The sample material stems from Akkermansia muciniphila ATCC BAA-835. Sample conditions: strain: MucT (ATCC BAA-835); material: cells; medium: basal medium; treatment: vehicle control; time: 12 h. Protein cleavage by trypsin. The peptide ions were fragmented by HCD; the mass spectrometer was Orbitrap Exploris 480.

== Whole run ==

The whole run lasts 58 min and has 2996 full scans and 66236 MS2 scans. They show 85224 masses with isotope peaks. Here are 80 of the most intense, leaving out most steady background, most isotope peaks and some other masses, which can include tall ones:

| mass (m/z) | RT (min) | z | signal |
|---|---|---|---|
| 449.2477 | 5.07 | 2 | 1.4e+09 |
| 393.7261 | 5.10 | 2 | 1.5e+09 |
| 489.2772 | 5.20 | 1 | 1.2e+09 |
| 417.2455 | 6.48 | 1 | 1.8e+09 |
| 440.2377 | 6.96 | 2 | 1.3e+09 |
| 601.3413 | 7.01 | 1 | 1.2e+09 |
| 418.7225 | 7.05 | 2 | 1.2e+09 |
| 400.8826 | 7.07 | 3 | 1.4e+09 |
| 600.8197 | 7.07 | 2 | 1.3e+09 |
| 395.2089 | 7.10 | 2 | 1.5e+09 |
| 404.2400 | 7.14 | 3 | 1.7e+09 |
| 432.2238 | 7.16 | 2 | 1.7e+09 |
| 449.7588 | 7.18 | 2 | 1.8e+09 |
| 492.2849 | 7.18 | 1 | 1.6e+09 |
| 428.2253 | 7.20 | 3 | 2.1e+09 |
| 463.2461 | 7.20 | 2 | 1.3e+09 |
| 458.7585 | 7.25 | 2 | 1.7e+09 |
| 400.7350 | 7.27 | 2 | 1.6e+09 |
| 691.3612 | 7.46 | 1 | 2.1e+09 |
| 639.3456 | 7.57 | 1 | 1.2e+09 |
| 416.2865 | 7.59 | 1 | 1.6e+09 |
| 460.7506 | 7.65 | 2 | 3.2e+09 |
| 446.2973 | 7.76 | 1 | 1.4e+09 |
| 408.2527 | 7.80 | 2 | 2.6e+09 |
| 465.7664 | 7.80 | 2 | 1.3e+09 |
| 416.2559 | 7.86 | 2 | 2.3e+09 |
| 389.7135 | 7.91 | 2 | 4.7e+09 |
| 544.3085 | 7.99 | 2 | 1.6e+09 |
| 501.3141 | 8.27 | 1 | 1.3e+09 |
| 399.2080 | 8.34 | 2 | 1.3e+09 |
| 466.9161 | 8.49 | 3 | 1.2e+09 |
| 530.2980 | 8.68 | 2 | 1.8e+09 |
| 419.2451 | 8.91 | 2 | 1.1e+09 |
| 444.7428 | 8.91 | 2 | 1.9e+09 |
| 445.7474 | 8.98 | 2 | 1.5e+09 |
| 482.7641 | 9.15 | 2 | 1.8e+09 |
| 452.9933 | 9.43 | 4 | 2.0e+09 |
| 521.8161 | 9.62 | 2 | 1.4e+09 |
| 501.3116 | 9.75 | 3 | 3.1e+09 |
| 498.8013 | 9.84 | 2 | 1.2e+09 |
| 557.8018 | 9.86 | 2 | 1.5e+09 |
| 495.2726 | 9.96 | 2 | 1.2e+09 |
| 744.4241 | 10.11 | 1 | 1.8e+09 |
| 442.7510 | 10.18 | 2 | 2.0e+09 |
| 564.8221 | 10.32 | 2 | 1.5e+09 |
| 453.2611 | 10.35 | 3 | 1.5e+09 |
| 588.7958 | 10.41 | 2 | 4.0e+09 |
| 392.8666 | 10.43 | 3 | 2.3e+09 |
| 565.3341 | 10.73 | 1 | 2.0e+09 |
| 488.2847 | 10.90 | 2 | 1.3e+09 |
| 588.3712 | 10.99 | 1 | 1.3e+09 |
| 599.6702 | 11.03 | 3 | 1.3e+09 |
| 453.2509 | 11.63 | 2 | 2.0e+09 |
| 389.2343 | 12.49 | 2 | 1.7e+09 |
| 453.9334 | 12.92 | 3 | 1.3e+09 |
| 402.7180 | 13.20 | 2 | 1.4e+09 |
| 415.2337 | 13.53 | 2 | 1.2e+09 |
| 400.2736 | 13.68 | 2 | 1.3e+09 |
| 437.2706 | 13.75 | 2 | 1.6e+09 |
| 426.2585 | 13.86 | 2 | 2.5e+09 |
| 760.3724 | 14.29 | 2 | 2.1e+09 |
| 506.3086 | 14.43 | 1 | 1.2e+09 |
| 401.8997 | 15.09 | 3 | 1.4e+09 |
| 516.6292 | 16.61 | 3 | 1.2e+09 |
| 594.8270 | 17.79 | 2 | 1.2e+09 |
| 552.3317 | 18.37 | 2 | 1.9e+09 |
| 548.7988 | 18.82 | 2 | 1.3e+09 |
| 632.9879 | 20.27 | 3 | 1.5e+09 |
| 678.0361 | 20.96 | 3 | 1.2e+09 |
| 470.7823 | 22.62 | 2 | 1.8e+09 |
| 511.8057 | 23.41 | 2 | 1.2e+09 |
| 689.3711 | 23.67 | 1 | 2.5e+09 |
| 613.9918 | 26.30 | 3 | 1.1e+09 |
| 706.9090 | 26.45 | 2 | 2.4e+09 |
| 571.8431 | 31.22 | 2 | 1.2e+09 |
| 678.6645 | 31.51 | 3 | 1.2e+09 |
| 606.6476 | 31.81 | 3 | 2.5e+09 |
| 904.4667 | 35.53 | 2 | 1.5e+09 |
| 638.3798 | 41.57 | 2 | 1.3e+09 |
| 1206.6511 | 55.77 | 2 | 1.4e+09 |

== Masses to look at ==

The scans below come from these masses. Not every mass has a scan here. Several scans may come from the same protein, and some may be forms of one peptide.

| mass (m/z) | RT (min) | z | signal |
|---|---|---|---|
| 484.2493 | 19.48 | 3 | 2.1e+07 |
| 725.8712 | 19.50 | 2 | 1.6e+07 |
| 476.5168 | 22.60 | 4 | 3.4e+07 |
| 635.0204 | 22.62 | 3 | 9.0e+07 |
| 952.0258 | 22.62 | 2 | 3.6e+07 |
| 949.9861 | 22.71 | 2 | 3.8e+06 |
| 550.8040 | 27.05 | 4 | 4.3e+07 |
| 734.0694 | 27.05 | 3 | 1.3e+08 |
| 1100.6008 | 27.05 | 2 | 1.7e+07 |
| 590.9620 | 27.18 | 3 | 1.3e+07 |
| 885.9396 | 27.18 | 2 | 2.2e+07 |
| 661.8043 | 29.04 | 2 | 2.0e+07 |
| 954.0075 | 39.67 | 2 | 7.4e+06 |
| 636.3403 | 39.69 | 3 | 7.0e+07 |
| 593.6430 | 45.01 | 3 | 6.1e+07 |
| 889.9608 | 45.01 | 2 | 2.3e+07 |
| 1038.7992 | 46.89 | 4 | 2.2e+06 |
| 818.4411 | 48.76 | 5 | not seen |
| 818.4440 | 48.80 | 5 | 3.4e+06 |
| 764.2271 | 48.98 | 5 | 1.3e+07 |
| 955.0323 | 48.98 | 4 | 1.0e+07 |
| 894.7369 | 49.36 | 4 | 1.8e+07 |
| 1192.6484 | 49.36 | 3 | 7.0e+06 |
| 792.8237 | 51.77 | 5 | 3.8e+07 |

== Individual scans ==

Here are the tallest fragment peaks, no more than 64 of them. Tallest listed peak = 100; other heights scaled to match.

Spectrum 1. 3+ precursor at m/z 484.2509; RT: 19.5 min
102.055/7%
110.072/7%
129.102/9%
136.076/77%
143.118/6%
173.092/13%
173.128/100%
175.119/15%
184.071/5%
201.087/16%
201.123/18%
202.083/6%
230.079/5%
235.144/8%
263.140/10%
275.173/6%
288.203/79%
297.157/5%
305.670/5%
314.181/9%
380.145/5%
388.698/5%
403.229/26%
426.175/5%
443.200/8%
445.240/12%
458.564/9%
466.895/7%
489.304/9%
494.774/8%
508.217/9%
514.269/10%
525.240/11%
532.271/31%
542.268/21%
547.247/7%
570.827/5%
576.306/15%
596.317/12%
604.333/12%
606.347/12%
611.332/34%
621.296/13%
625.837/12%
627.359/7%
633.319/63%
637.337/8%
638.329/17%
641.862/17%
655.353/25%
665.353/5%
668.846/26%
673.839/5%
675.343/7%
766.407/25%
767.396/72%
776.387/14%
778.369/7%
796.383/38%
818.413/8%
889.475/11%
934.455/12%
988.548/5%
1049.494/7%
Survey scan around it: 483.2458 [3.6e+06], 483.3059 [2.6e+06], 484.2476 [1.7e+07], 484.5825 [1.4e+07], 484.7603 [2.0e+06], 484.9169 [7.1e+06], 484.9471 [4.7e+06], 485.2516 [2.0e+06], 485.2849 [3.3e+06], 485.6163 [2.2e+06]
Leading candidate: NDGRVIYTEDLR
Estimated confidence: very likely, 90%
From: DNA-directed RNA polymerase subunit beta' (rpoC, B2UQY1)
Peak labels:
y1: 175.12
y2: 288.20
y3: 403.23
y4: 532.27
y5: 633.32
y6: 796.38
y10 2+: 611.33
y11 2+: 668.85
b2: 230.08
b4: 443.20
b5: 542.27
b6: 655.35
b7: 818.41
y6-H2O: 778.37
b4-NH3: 426.18
b5-NH3: 525.24
b6-H2O: 637.34
b6-NH3: 638.33
a2: 202.08
a5: 514.27
a6: 627.36
E immonium: 102.06
Y immonium: 136.08
Looks chimeric with: AEVYVLTKEEGGR, charge 3, m/z 484.26; its peaks: b2 201.09, y5 547.25, y6 675.34, y7 776.39, y8 889.48

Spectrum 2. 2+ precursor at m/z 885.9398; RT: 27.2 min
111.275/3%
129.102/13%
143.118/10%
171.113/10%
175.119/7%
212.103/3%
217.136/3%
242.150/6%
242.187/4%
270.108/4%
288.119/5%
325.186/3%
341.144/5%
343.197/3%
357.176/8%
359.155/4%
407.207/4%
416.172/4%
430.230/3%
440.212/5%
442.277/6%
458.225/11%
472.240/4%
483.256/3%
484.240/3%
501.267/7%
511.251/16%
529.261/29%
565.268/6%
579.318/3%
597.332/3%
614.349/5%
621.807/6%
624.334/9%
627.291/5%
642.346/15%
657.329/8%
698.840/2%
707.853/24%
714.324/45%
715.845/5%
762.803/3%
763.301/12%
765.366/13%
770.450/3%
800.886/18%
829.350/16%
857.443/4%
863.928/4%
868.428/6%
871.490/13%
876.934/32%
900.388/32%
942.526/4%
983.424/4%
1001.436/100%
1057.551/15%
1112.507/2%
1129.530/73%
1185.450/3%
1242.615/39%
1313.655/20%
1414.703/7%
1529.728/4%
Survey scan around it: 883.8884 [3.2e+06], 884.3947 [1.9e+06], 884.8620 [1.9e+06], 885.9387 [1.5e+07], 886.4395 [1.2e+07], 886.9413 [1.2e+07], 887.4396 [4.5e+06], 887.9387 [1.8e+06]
Leading candidate: GLADTALKTADSGYMTR
Estimated confidence: near certain, 99%
From: DNA-directed RNA polymerase subunit beta' (rpoC, B2UQY1)
Peak labels:
y1: 175.12
y3: 407.21
y5: 627.29
y6: 714.32
y7: 829.35
y8: 900.39
y9: 1001.44
y10: 1129.53
y10 2+: 565.27
y11: 1242.62
y11 2+: 621.81
y12: 1313.66
y12 2+: 657.33
y13: 1414.70
y13 2+: 707.85
y14: 1529.73
y14 2+: 765.37
y15 2+: 800.89
b2: 171.11
b3: 242.15
b4: 357.18
b5: 458.23
b6: 529.26
b7: 642.35
b9: 871.49
b10: 942.53
b11: 1057.55
y9-H2O: 983.42
y10-NH3: 1112.51
b5-H2O: 440.21
b6-H2O: 511.25
b7-H2O: 624.33
a2: 143.12
a5: 430.23
a6: 501.27
a7: 614.35
p-H2O 2+: 876.93
int(LK): 242.19
int(ADT-H2O): 270.11
int(ADT): 288.12
int(ADTA): 359.16

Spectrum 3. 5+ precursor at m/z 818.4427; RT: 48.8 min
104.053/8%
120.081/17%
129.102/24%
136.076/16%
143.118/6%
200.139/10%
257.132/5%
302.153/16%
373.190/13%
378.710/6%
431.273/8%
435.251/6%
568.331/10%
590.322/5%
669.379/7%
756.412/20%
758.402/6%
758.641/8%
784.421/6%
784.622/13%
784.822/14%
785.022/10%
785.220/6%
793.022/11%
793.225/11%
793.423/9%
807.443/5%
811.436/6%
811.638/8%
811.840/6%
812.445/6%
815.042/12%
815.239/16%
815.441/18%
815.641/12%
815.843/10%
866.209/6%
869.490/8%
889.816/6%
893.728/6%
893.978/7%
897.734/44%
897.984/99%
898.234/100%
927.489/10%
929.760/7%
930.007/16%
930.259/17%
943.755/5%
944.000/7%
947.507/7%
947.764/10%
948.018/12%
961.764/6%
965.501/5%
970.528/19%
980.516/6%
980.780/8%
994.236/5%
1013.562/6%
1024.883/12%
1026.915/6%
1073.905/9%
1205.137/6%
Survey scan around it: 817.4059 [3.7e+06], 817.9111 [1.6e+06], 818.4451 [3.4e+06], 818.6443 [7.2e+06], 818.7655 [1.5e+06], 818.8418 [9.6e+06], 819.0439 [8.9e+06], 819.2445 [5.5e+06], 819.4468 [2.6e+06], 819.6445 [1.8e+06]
Leading candidate: GLMAKPSGEIIERPITANFREGLSVLEYFISTHGARK
Estimated confidence: very likely, 90%
From: DNA-directed RNA polymerase subunit beta' (rpoC, B2UQY1)
Peak labels:
y4: 431.27
y5: 568.33
y6: 669.38
y7: 756.41
y7 2+: 378.71
y8: 869.49
y8 2+: 435.25
y10 2+: 590.32
y35 5+: 784.42
b3: 302.15
b4: 373.19
b25 3+: 889.82
b27 3+: 970.53
b28 3+: 1024.88
b29 3+: 1073.91
y1-H2O: 129.10
a2: 143.12
p-NH3 5+: 815.04
M immonium: 104.05
F immonium: 120.08
Y immonium: 136.08
y35 5+ iso1: 784.62
y35 5+ iso2: 784.82
y35 5+ iso3: 785.02
p-NH3 5+ iso1: 815.24
p-NH3 5+ iso2: 815.44
p-NH3 5+ iso3: 815.64

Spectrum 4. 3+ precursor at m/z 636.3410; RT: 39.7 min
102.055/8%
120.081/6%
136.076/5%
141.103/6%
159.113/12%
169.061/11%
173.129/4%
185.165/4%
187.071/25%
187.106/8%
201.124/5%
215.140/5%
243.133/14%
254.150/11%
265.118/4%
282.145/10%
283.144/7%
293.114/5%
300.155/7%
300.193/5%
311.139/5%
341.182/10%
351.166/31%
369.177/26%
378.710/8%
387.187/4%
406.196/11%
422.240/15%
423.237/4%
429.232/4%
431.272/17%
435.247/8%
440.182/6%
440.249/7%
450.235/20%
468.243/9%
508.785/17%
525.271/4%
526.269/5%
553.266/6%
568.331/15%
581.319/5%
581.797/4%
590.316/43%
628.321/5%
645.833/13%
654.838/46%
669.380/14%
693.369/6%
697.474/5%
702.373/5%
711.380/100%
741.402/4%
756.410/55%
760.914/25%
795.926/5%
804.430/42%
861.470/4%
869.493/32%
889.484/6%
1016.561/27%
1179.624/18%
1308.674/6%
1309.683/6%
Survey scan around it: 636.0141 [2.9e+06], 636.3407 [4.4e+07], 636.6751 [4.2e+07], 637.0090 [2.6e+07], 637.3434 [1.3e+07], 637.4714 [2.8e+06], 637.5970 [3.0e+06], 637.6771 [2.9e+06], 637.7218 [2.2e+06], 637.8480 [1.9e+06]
Against scan 3, this peptide measures about 2181.18 Da lighter. Shared peaks include that scan's y4, y5, y6, y7, y7 2+, y8, y8 2+ and y10 2+.
Leading candidate: EGLSVLEYFISTHGARK
Estimated confidence: near certain, 99%
From: DNA-directed RNA polymerase subunit beta' (rpoC, B2UQY1)
Peak labels:
y4: 431.27
y5: 568.33
y6: 669.38
y7: 756.41
y7 2+: 378.71
y8: 869.49
y8 2+: 435.25
y9: 1016.56
y9 2+: 508.79
y10: 1179.62
y10 2+: 590.32
y11: 1308.67
y11 2+: 654.84
y12 2+: 711.38
y13 2+: 760.91
y14 2+: 804.43
y16 2+: 889.48
b2: 187.07
b3: 300.16
b4: 387.19
y11-H2O 2+: 645.83
y12-H2O 2+: 702.37
b2-H2O: 169.06
b3-H2O: 282.15
b4-H2O: 369.18
b5-H2O: 468.24
a1: 102.06
int(SV-CO): 159.11
int(LS-CO): 173.13
int(SV): 187.11
int(LS): 201.12
int(LE-CO): 215.14
int(LE): 243.13
int(EY-CO): 265.12
int(YF-CO): 283.14
int(EY): 293.11
int(LSV): 300.19
int(YF): 311.14
int(LEY): 406.20
int(SVLE): 429.23
int(EYF): 440.18
int(LEYF): 553.27
F immonium: 120.08
Y immonium: 136.08
y11 iso1: 1309.68

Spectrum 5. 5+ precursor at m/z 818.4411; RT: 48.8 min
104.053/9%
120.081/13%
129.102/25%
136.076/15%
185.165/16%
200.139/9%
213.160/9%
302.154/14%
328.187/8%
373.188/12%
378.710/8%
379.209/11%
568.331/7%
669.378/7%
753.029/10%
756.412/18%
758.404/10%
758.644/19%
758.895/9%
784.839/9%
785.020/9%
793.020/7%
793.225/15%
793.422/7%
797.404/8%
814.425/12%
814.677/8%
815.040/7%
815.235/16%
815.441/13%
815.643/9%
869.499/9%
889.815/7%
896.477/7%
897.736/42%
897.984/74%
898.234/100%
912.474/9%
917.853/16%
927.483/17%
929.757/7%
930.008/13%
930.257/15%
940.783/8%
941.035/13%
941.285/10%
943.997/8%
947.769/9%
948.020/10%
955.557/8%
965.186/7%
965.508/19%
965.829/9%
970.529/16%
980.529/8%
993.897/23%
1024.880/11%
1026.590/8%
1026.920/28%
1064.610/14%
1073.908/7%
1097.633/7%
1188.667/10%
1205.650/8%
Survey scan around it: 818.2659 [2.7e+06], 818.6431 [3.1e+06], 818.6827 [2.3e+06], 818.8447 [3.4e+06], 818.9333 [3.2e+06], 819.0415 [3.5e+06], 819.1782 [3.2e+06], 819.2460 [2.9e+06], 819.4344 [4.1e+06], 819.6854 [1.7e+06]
Same precursor as scan 3 and at about the same time. Recurring here: scan 3's b27 3+, b28 3+, b29 3+, y5, y6, y7, y7 2+ and y8.
Leading candidate: GLMAKPSGEIIERPITANFREGLSVLEYFISTHGARK
Estimated confidence: very likely, 90%
From: DNA-directed RNA polymerase subunit beta' (rpoC, B2UQY1)
Peak labels:
y5: 568.33
y6: 669.38
y7: 756.41
y7 2+: 378.71
y8: 869.50
b3: 302.15
b4: 373.19
b25 3+: 889.82
b27 3+: 970.53
b28 3+: 1024.88
b29 3+: 1073.91
y1-H2O: 129.10
p-NH3 5+: 815.04
M immonium: 104.05
F immonium: 120.08
Y immonium: 136.08
p-NH3 5+ iso1: 815.24
p-NH3 5+ iso2: 815.44
p-NH3 5+ iso3: 815.64

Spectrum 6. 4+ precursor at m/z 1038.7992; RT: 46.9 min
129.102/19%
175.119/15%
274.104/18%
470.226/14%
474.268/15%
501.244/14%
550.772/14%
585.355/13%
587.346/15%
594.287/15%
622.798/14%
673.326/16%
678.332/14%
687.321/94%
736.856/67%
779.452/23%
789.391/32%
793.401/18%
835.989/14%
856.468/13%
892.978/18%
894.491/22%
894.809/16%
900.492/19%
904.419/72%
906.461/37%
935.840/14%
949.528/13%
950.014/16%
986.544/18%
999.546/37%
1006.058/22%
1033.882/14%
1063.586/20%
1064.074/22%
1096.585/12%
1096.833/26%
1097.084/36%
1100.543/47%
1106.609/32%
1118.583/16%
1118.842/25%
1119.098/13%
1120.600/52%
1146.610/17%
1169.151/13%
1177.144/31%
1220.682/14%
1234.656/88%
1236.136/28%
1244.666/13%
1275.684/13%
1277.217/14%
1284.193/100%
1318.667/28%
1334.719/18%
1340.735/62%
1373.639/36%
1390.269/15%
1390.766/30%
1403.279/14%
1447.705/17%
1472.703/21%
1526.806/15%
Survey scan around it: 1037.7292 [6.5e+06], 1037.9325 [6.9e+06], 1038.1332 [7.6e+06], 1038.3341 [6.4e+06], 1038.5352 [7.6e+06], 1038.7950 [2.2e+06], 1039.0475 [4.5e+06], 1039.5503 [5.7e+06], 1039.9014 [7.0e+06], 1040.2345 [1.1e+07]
Leading candidate: TSCERIVDPVSGEVIVDINDLINEKQAEQLEKIGIER
Estimated confidence: near certain, 99%
From: DNA-directed RNA polymerase subunit beta' (rpoC, B2UQY1)
Peak labels:
y1: 175.12
y4: 474.27
y5: 587.35
y15 2+: 892.98
y16 2+: 949.53
y17 2+: 1006.06
y18 2+: 1063.59
y19 2+: 1120.60
y20 2+: 1177.14
y21 2+: 1234.66
y22 2+: 1284.19
y22 3+: 856.47
y23 2+: 1340.74
y24 2+: 1390.27
y27 2+: 1526.81
y33 3+: 1244.67
b7: 789.39
b8: 904.42
b9 2+: 501.24
b10: 1100.54
b10 2+: 550.77
b11 2+: 594.29
b12 2+: 622.80
b13: 1373.64
b13 2+: 687.32
b14: 1472.70
b14 2+: 736.86
b15 2+: 793.40
y22-NH3 2+: 1275.68
int(SGE): 274.10
int(PVSGE): 470.23
y24 2+ iso1: 1390.77

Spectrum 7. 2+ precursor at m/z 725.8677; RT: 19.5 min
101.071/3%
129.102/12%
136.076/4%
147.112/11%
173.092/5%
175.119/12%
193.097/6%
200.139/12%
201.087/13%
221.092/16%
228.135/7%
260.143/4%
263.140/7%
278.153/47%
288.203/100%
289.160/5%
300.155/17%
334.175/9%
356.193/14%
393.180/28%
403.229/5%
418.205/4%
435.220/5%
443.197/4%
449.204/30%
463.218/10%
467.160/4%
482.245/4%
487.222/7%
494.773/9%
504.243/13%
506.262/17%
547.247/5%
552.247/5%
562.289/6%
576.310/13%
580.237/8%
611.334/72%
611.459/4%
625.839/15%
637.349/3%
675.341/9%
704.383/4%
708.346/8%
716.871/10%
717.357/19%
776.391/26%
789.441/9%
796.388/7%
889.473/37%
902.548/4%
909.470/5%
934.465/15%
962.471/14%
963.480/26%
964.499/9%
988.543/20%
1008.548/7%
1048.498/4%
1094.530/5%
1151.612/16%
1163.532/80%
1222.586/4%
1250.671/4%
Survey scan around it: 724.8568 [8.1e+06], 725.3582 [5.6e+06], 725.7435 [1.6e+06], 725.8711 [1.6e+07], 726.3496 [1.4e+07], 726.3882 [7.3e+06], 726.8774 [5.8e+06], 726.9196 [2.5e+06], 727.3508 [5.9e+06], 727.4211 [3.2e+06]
The same neutral mass as scan 1, in a different charge state and at about the same time. The peaks in common include scan 1's b4, y1, y2, y3, y6 and y10 2+.
Leading candidate: NDGRVIYTEDLR
Estimated confidence: near certain, 99%
From: DNA-directed RNA polymerase subunit beta' (rpoC, B2UQY1)
Peak labels:
y1: 175.12
y2: 288.20
y3: 403.23
y6: 796.39
y7: 909.47
y8: 1008.55
y10 2+: 611.33
b4: 443.20
b9: 1048.50
b10: 1163.53
b6-H2O: 637.35
p-H2O 2+: 716.87
p-NH3 2+: 717.36
Y immonium: 136.08
Looks chimeric with: AEVYVLTKEEGGR, charge 2, m/z 725.88; its peaks: b2 201.09, y3 289.16, b3 300.16, y4 418.21, b4 463.22, y5 547.25, b5 562.29, y6 675.34, y7 776.39, y8 889.47, y9 988.54, y10 1151.61, y11 1250.67

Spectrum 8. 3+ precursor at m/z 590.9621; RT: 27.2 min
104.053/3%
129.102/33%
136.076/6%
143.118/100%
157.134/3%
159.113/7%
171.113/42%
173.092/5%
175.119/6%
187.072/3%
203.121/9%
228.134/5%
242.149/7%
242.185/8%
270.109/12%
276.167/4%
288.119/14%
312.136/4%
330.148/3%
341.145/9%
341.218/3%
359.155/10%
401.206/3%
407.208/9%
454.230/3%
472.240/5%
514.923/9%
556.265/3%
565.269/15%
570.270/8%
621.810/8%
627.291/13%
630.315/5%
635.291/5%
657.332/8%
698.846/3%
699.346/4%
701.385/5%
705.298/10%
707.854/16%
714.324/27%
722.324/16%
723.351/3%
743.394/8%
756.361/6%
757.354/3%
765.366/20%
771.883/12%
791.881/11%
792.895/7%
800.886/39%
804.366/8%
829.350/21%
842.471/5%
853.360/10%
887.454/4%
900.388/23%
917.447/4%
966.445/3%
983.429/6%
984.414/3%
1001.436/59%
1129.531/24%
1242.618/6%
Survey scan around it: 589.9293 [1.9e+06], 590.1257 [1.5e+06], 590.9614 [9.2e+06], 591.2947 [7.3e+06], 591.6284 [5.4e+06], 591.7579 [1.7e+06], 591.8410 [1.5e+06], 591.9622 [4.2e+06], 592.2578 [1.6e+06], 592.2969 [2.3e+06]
The same neutral mass as scan 2, at another charge and at about the same time. The peaks in common include that scan's y10, y10 2+, y11, y11 2+, y12 2+, y13 2+, y14 2+ and y15 2+.
Leading candidate: GLADTALKTADSGYMTR
Estimated confidence: near certain, 99%
From: DNA-directed RNA polymerase subunit beta' (rpoC, B2UQY1)
Peak labels:
y1: 175.12
y2: 276.17
y3: 407.21
y4: 570.27
y5: 627.29
y6: 714.32
y7: 829.35
y8: 900.39
y9: 1001.44
y10: 1129.53
y10 2+: 565.27
y11: 1242.62
y11 2+: 621.81
y12 2+: 657.33
y13 2+: 707.85
y14 2+: 765.37
y15 2+: 800.89
b2: 171.11
b3: 242.15
y9-H2O: 983.43
y9-NH3: 984.41
y10-H2O 2+: 556.27
y13-H2O 2+: 698.85
y13-NH3 2+: 699.35
y14-H2O 2+: 756.36
y15-H2O 2+: 791.88
a2: 143.12
int(TA): 173.09
int(AD): 187.07
int(LK): 242.19
int(ADT-H2O): 270.11
int(ADT): 288.12
int(ADTA): 359.16
int(LADT): 401.21
M immonium: 104.05
Y immonium: 136.08

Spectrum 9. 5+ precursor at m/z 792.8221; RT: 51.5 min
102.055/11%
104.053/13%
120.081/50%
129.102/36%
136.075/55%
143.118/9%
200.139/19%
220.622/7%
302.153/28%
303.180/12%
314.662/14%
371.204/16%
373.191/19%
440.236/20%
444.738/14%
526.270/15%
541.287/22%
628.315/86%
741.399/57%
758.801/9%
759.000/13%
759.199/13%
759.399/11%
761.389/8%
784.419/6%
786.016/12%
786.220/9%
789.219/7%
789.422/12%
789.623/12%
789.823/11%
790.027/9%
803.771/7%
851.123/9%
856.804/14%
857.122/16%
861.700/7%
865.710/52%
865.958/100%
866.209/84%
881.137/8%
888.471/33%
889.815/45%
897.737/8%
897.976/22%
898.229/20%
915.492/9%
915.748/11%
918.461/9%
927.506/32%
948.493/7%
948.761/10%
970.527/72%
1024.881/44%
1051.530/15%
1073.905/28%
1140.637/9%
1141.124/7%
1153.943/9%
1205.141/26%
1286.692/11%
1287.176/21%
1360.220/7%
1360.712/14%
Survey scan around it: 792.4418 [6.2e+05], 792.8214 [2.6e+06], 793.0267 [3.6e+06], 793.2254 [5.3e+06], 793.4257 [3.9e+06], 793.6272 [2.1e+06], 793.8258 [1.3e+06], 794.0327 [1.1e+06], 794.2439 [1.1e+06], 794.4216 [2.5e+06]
Relative to scan 5, the neutral mass is about 128.10 Da lighter. Shared peaks include that scan's b3, b4, b25 3+, b27 3+, b28 3+ and b29 3+. Moved by the same mass, divided by the ion's charge: that scan's y5 to 440.24 (y4 here), y6 to 541.29 (y5 here), y7 to 628.32 (y6 here), y7 2+ to 314.66 (y6 2+ here), y8 to 741.40 (y7 here).
Leading candidate: GLMAKPSGEIIERPITANFREGLSVLEYFISTHGAR
Estimated confidence: very likely, 90%
From: DNA-directed RNA polymerase subunit beta' (rpoC, B2UQY1)
Peak labels:
y3: 303.18
y4: 440.24
y4 2+: 220.62
y5: 541.29
y6: 628.32
y6 2+: 314.66
y7: 741.40
y7 2+: 371.20
y8: 888.47
y8 2+: 444.74
y9: 1051.53
y9 2+: 526.27
y31 3+: 1153.94
y34 5+: 758.80
b3: 302.15
b4: 373.19
b24 3+: 856.80
b25 3+: 889.82
b26 3+: 927.51
b27 3+: 970.53
b28 3+: 1024.88
b29 3+: 1073.91
a2: 143.12
p-H2O 5+: 789.22
p-NH3 5+: 789.42
int(AK): 200.14
E immonium: 102.06
M immonium: 104.05
F immonium: 120.08
Y immonium: 136.08
y34 5+ iso1: 759.00
y34 5+ iso2: 759.20
y34 5+ iso3: 759.40
p-NH3 5+ iso1: 789.62
p-NH3 5+ iso2: 789.82
p-NH3 5+ iso3: 790.03

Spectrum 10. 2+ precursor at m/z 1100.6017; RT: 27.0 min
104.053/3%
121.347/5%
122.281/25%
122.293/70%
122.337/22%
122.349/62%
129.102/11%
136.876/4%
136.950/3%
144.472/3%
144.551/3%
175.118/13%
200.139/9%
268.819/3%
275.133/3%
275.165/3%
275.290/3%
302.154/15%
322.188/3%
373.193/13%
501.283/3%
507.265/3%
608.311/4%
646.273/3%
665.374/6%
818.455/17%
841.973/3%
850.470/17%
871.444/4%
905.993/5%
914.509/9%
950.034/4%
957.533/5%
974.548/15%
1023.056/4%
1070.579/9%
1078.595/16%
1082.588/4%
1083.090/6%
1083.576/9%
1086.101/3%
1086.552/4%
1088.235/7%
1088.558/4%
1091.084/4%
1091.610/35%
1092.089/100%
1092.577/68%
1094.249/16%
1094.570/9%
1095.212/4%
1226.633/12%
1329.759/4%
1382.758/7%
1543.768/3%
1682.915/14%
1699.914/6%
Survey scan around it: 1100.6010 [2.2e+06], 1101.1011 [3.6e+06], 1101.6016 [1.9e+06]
Leading candidate: GLMAKPSGEIIERPITANFR
Estimated confidence: near certain, 99%
From: DNA-directed RNA polymerase subunit beta' (rpoC, B2UQY1)
Peak labels:
y1: 175.12
y2: 322.19
y4: 507.27
y5: 608.31
y7: 818.46
y8: 974.55
y11: 1329.76
y11 2+: 665.37
y15: 1699.91
y15 2+: 850.47
y16 2+: 914.51
y17 2+: 950.03
b3: 302.15
b4: 373.19
b5: 501.28
b9: 871.44
b12: 1226.63
b13: 1382.76
y8-NH3: 957.53
y9-NH3: 1086.55
y15-NH3: 1682.92
y16-NH3 2+: 905.99
p-H2O 2+: 1091.61
p-NH3 2+: 1092.09
int(AK): 200.14
M immonium: 104.05

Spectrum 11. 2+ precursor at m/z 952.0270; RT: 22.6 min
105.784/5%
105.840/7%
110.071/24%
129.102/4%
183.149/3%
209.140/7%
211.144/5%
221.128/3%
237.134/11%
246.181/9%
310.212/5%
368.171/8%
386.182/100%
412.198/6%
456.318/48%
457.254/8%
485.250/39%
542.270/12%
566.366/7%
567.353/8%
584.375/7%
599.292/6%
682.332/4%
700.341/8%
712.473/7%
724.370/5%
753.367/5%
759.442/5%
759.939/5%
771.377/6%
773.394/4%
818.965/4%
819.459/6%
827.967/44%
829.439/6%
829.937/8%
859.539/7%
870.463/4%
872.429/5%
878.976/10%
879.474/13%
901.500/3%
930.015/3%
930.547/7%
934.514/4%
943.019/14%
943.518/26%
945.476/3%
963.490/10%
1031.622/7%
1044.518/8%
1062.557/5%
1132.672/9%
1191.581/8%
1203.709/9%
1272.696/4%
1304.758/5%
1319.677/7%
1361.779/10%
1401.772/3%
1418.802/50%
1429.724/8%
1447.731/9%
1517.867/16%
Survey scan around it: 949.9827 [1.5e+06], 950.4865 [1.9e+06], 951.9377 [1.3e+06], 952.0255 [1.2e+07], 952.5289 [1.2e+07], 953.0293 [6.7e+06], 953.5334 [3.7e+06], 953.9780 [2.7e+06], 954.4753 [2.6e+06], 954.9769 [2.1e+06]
Leading candidate: TFHVGGTATTAFKQPIVK
Estimated confidence: near certain, 99%
From: DNA-directed RNA polymerase subunit beta' (rpoC, B2UQY1)
Peak labels:
y2: 246.18
y4: 456.32
y5: 584.38
y6: 712.47
y7: 859.54
y9: 1031.62
y10: 1132.67
y11: 1203.71
y12: 1304.76
y13: 1361.78
y14: 1418.80
y15: 1517.87
y15 2+: 759.44
y16 2+: 827.97
y17 2+: 901.50
b3: 386.18
b4: 485.25
b5: 542.27
b6: 599.29
b7: 700.34
b8: 771.38
b9: 872.43
b11: 1044.52
b12: 1191.58
b13: 1319.68
b14: 1447.73
b14 2+: 724.37
b16 2+: 829.44
b17 2+: 878.98
y1-H2O: 129.10
y5-NH3: 567.35
y14-NH3: 1401.77
y16-H2O 2+: 818.97
y16-NH3 2+: 819.46
b3-H2O: 368.17
b7-H2O: 682.33
b8-H2O: 753.37
b14-H2O: 1429.72
b17-NH3 2+: 870.46
a2: 221.13
a4: 457.25
p-H2O 2+: 943.02
p-NH3 2+: 943.52
int(PI-CO): 183.15
int(HV-CO): 209.14
int(PI): 211.14
int(HV): 237.13
int(PIV): 310.21
H immonium: 110.07
y15 2+ iso1: 759.94
b16 2+ iso1: 829.94
b17 2+ iso1: 879.47

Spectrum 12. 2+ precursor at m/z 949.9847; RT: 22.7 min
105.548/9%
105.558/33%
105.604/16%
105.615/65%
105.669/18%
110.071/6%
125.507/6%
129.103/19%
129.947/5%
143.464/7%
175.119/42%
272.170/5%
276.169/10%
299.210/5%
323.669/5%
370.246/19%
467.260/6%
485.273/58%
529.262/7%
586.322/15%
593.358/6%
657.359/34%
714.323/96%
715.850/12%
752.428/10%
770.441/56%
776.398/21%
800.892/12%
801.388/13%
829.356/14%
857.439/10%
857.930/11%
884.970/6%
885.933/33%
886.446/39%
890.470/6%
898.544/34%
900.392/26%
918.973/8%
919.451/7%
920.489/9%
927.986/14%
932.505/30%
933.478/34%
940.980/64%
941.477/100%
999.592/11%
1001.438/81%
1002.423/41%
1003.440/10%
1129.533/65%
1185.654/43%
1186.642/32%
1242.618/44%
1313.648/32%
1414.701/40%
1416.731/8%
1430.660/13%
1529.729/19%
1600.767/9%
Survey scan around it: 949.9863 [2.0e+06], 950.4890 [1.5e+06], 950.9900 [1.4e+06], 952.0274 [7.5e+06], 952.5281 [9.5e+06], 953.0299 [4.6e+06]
Relative to scan 2, this peptide measures about 128.09 Da heavier. The peaks in common include scan 2's y8, y9, y10, y11, y12, y13, y14 and y15 2+. Shifted by that mass: scan 2's b2 to 299.21 (b3 here), b3 to 370.25 (b4 here), b4 to 485.27 (b5 here), b5 to 586.32 (b6 here), b6 to 657.36 (b7 here).
Leading candidate: KGLADTALKTADSGYMTR
Estimated confidence: near certain, 99%
From: DNA-directed RNA polymerase subunit beta' (rpoC, B2UQY1)
Peak labels:
y1: 175.12
y2: 276.17
y6: 714.32
y7: 829.36
y8: 900.39
y9: 1001.44
y10: 1129.53
y11: 1242.62
y12: 1313.65
y13: 1414.70
y14: 1529.73
y15: 1600.77
y15 2+: 800.89
y16 2+: 857.44
y17 2+: 885.93
b3: 299.21
b4: 370.25
b5: 485.27
b6: 586.32
b7: 657.36
b8: 770.44
b9: 898.54
b10: 999.59
b12: 1185.65
b5-H2O: 467.26
b8-H2O: 752.43
p-H2O 2+: 940.98
p-NH3 2+: 941.48
y15 2+ iso1: 801.39

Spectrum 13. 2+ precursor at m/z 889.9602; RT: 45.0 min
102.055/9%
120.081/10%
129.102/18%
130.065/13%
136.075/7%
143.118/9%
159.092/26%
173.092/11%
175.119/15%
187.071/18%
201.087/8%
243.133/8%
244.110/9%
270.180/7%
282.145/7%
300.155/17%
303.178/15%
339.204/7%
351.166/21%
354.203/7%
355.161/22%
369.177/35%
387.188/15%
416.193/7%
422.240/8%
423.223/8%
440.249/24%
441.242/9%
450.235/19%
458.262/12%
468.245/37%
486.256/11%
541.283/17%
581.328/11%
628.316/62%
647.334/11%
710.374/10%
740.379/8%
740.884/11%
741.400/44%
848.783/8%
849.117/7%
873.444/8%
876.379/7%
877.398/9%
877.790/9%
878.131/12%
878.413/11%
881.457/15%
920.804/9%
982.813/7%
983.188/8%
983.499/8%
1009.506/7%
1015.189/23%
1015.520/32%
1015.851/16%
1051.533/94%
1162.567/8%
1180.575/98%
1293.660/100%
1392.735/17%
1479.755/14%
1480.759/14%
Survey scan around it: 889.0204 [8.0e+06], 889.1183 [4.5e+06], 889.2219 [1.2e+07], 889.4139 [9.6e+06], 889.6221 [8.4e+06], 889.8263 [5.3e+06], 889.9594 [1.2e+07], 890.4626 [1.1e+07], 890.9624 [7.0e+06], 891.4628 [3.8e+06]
Compared with scan 4, this peptide measures about 128.10 Da lighter. Shared peaks include that scan's b2, b3 and b4. Shifted by that mass: that scan's y4 to 303.18 (y3 here), y6 to 541.28 (y5 here), y7 to 628.32 (y6 here), y8 to 741.40 (y7 here), y10 to 1051.53 (y9 here).
Leading candidate: EGLSVLEYFISTHGAR
Estimated confidence: near certain, 99%
From: DNA-directed RNA polymerase subunit beta' (rpoC, B2UQY1)
Peak labels:
y1: 175.12
y3: 303.18
y5: 541.28
y6: 628.32
y7: 741.40
y9: 1051.53
y10: 1180.58
y11: 1293.66
y11 2+: 647.33
y12: 1392.74
y13: 1479.76
y13 2+: 740.38
b2: 187.07
b3: 300.16
b4: 387.19
b5: 486.26
y10-H2O: 1162.57
b3-H2O: 282.15
b4-H2O: 369.18
b5-H2O: 468.25
b6-H2O: 581.33
b7-H2O: 710.37
a1: 102.06
a5: 458.26
int(LE): 243.13
F immonium: 120.08
Y immonium: 136.08
y13 2+ iso1: 740.88
y13 iso1: 1480.76

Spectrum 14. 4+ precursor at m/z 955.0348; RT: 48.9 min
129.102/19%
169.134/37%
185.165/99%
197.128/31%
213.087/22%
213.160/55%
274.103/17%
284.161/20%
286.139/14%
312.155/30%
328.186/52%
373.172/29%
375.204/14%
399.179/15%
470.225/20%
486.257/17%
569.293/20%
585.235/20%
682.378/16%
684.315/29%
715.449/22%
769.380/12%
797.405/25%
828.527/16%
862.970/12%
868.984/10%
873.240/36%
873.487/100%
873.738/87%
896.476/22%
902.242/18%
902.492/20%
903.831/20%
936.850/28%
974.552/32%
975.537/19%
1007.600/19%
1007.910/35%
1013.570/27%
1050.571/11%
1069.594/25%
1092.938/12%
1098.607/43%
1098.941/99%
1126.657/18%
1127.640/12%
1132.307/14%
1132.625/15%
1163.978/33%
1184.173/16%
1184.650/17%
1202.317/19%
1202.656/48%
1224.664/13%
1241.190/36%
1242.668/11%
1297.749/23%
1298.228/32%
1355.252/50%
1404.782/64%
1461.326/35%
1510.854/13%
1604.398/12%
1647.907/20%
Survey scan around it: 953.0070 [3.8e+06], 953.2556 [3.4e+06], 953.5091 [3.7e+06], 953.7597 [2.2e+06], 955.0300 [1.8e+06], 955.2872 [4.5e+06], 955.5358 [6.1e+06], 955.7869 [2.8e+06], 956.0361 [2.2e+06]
Leading candidate: IVDPVSGEVIVDINDLINEKQAEQLEKIGIERLK
Estimated confidence: very likely, 90%
From: DNA-directed RNA polymerase subunit beta' (rpoC, B2UQY1)
Peak labels:
y6: 715.45
y7: 828.53
y17 2+: 1013.57
y19 2+: 1126.66
y20 2+: 1184.17
y21 2+: 1241.19
y22 2+: 1297.75
y23 2+: 1355.25
y23 3+: 903.83
y24 2+: 1404.78
y24 3+: 936.85
y25 2+: 1461.33
y25 3+: 974.55
y26 2+: 1510.85
y28 3+: 1069.59
y29 3+: 1098.61
y31 3+: 1163.98
y31 4+: 873.24
y32 3+: 1202.32
b2: 213.16
b3: 328.19
b8: 797.41
b9: 896.48
y1-H2O: 129.10
a2: 185.17
int(PV-CO): 169.13
int(PV): 197.13
int(DP): 213.09
int(SGE): 274.10
int(PVS): 284.16
int(GEV): 286.14
int(VDP): 312.16
int(VSGE): 373.17
int(PVSGE): 470.23
int(PVSGEV): 569.29
y31 4+ iso1: 873.49
y31 4+ iso2: 873.74
y29 3+ iso1: 1098.94
y32 3+ iso1: 1202.66

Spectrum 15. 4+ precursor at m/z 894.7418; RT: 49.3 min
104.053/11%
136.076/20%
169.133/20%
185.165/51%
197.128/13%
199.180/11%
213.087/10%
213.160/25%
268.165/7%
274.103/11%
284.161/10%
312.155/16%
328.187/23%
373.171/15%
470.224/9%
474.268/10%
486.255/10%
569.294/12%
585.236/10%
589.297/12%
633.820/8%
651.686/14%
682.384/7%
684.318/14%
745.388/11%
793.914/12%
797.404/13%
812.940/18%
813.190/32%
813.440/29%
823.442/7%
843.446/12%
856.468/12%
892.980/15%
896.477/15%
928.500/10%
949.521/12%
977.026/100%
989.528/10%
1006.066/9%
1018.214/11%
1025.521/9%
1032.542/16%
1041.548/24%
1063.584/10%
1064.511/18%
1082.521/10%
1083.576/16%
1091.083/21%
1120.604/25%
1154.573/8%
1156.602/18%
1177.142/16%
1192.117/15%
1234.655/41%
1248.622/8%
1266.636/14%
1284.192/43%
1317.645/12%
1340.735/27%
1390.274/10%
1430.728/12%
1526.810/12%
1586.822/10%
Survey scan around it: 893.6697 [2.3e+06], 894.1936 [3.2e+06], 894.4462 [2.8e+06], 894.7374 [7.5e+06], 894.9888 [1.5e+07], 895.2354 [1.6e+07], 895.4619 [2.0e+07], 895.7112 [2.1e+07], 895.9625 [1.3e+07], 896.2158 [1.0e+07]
Against scan 14, this peptide measures about 241.17 Da lighter. Recurring here: that scan's b2, b3, b8 and b9. Shifted by that mass, divided by the ion's charge: that scan's y6 to 474.27 (y4 here), y17 2+ to 892.98 (y15 2+ here), y19 2+ to 1006.07 (y17 2+ here), y20 2+ to 1063.58 (y18 2+ here), y21 2+ to 1120.60 (y19 2+ here).
Leading candidate: IVDPVSGEVIVDINDLINEKQAEQLEKIGIER
Estimated confidence: very likely, 90%
From: DNA-directed RNA polymerase subunit beta' (rpoC, B2UQY1)
Peak labels:
y4: 474.27
y15 2+: 892.98
y16 2+: 949.52
y17 2+: 1006.07
y18 2+: 1063.58
y19 2+: 1120.60
y20 2+: 1177.14
y21 2+: 1234.66
y21 3+: 823.44
y22 2+: 1284.19
y22 3+: 856.47
y23 2+: 1340.74
y24 2+: 1390.27
y27 2+: 1526.81
y27 3+: 1018.21
y29 3+: 1083.58
y29 4+: 812.94
b2: 213.16
b3: 328.19
b8: 797.40
b9: 896.48
a2: 185.17
int(SGE): 274.10
int(PVS): 284.16
int(VDP): 312.16
int(VSGE): 373.17
int(PVSGE): 470.22
int(PVSGEV): 569.29
y29 4+ iso1: 813.19
y29 4+ iso2: 813.44
Looks chimeric with: LLGEGGFAYSSLAMVEPGIVGVLYEENQEHIKK, charge 4, m/z 895.21; its peaks: b8 745.39, b11 1082.52, b13 1266.64, y10 1317.65, y11 1430.73, y13 1586.82

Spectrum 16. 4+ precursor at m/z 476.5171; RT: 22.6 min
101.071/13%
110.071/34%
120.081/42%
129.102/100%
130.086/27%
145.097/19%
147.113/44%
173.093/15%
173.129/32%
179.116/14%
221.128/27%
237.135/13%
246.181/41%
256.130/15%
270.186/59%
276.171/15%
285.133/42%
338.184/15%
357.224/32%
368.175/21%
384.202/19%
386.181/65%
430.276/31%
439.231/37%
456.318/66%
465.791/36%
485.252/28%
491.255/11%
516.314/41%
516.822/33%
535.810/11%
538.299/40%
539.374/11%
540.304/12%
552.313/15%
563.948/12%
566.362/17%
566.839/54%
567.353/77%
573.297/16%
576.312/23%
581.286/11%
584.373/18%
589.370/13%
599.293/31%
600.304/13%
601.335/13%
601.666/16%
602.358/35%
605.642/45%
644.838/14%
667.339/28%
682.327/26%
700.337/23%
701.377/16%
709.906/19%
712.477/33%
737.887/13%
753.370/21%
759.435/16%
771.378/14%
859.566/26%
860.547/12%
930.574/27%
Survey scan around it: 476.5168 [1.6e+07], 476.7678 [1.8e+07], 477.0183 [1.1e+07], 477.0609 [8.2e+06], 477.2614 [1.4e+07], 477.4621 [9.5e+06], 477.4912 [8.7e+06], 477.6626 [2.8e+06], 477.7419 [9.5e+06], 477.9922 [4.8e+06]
The same neutral mass as scan 11, at another charge and at about the same time. Recurring here: scan 11's b6, b7, b8, y2, y4, y5, y6 and y15 2+.
Leading candidate: TFHVGGTATTAFKQPIVK
Estimated confidence: near certain, 99%
From: DNA-directed RNA polymerase subunit beta' (rpoC, B2UQY1)
Peak labels:
y1: 147.11
y2: 246.18
y4: 456.32
y5: 584.37
y6: 712.48
y7 2+: 430.28
y8: 930.57
y8 2+: 465.79
y9 2+: 516.31
y10 2+: 566.84
y11 2+: 602.36
y14 2+: 709.91
y15 2+: 759.44
y16 3+: 552.31
y17 3+: 601.34
b3: 386.18
b4: 485.25
b6: 599.29
b7: 700.34
b8: 771.38
y1-H2O: 129.10
y1-NH3: 130.09
y5-NH3: 567.35
b3-H2O: 368.18
b6-H2O: 581.29
b7-H2O: 682.33
b8-H2O: 753.37
a2: 221.13
int(TA-CO): 145.10
int(TA): 173.09
int(HV): 237.14
int(FK): 276.17
int(FH): 285.13
int(FHV): 384.20
Q immonium: 101.07
H immonium: 110.07
F immonium: 120.08
y17 3+ iso1: 601.67
Looks chimeric with: SLRPLPDKWHGLADKEVTYR, charge 5, m/z 477.06; its peaks: y2 338.18, b3 357.22, y3 439.23, y4 538.30, y5 667.34

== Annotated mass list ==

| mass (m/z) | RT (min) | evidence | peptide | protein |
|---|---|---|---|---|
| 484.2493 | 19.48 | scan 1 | NDGRVIYTEDLR | rpoC |
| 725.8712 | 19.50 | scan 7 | NDGRVIYTEDLR | rpoC |
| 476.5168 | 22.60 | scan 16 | TFHVGGTATTAFKQPIVK | rpoC |
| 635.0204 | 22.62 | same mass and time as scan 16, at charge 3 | TFHVGGTATTAFKQPIVK | rpoC |
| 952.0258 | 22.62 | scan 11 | TFHVGGTATTAFKQPIVK | rpoC |
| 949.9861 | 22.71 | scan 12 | KGLADTALKTADSGYMTR | rpoC |
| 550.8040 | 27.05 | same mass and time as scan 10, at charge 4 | GLMAKPSGEIIERPITANFR | rpoC |
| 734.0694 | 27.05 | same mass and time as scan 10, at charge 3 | GLMAKPSGEIIERPITANFR | rpoC |
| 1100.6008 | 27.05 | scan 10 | GLMAKPSGEIIERPITANFR | rpoC |
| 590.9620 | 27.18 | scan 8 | GLADTALKTADSGYMTR | rpoC |
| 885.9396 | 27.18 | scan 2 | GLADTALKTADSGYMTR | rpoC |
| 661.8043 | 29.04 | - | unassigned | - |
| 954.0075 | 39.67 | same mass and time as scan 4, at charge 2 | EGLSVLEYFISTHGARK | rpoC |
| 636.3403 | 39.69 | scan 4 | EGLSVLEYFISTHGARK | rpoC |
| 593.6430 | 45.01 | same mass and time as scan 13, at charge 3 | EGLSVLEYFISTHGAR | rpoC |
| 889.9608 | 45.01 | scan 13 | EGLSVLEYFISTHGAR | rpoC |
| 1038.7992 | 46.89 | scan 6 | TSCERIVDPVSGEVIVDINDLINEKQAEQLEKIGIER | rpoC |
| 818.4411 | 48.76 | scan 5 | GLMAKPSGEIIERPITANFREGLSVLEYFISTHGARK | rpoC |
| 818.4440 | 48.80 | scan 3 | GLMAKPSGEIIERPITANFREGLSVLEYFISTHGARK | rpoC |
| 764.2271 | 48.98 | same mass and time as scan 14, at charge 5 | IVDPVSGEVIVDINDLINEKQAEQLEKIGIERLK | rpoC |
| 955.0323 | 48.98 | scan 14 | IVDPVSGEVIVDINDLINEKQAEQLEKIGIERLK | rpoC |
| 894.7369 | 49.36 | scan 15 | IVDPVSGEVIVDINDLINEKQAEQLEKIGIER | rpoC |
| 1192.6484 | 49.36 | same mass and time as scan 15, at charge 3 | IVDPVSGEVIVDINDLINEKQAEQLEKIGIER | rpoC |
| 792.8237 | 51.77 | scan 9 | GLMAKPSGEIIERPITANFREGLSVLEYFISTHGAR | rpoC |

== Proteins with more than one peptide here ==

- Scans 1, 2, 3, 4, 5, 6, 7, 8, 9, 10, 11, 12, 13, 14, 15 and 16: 12 peptides of DNA-directed RNA polymerase subunit beta' (rpoC, B2UQY1). These scans cover residues 747-800, 845-883, 936-953 and 956-967 of its 1398 residues.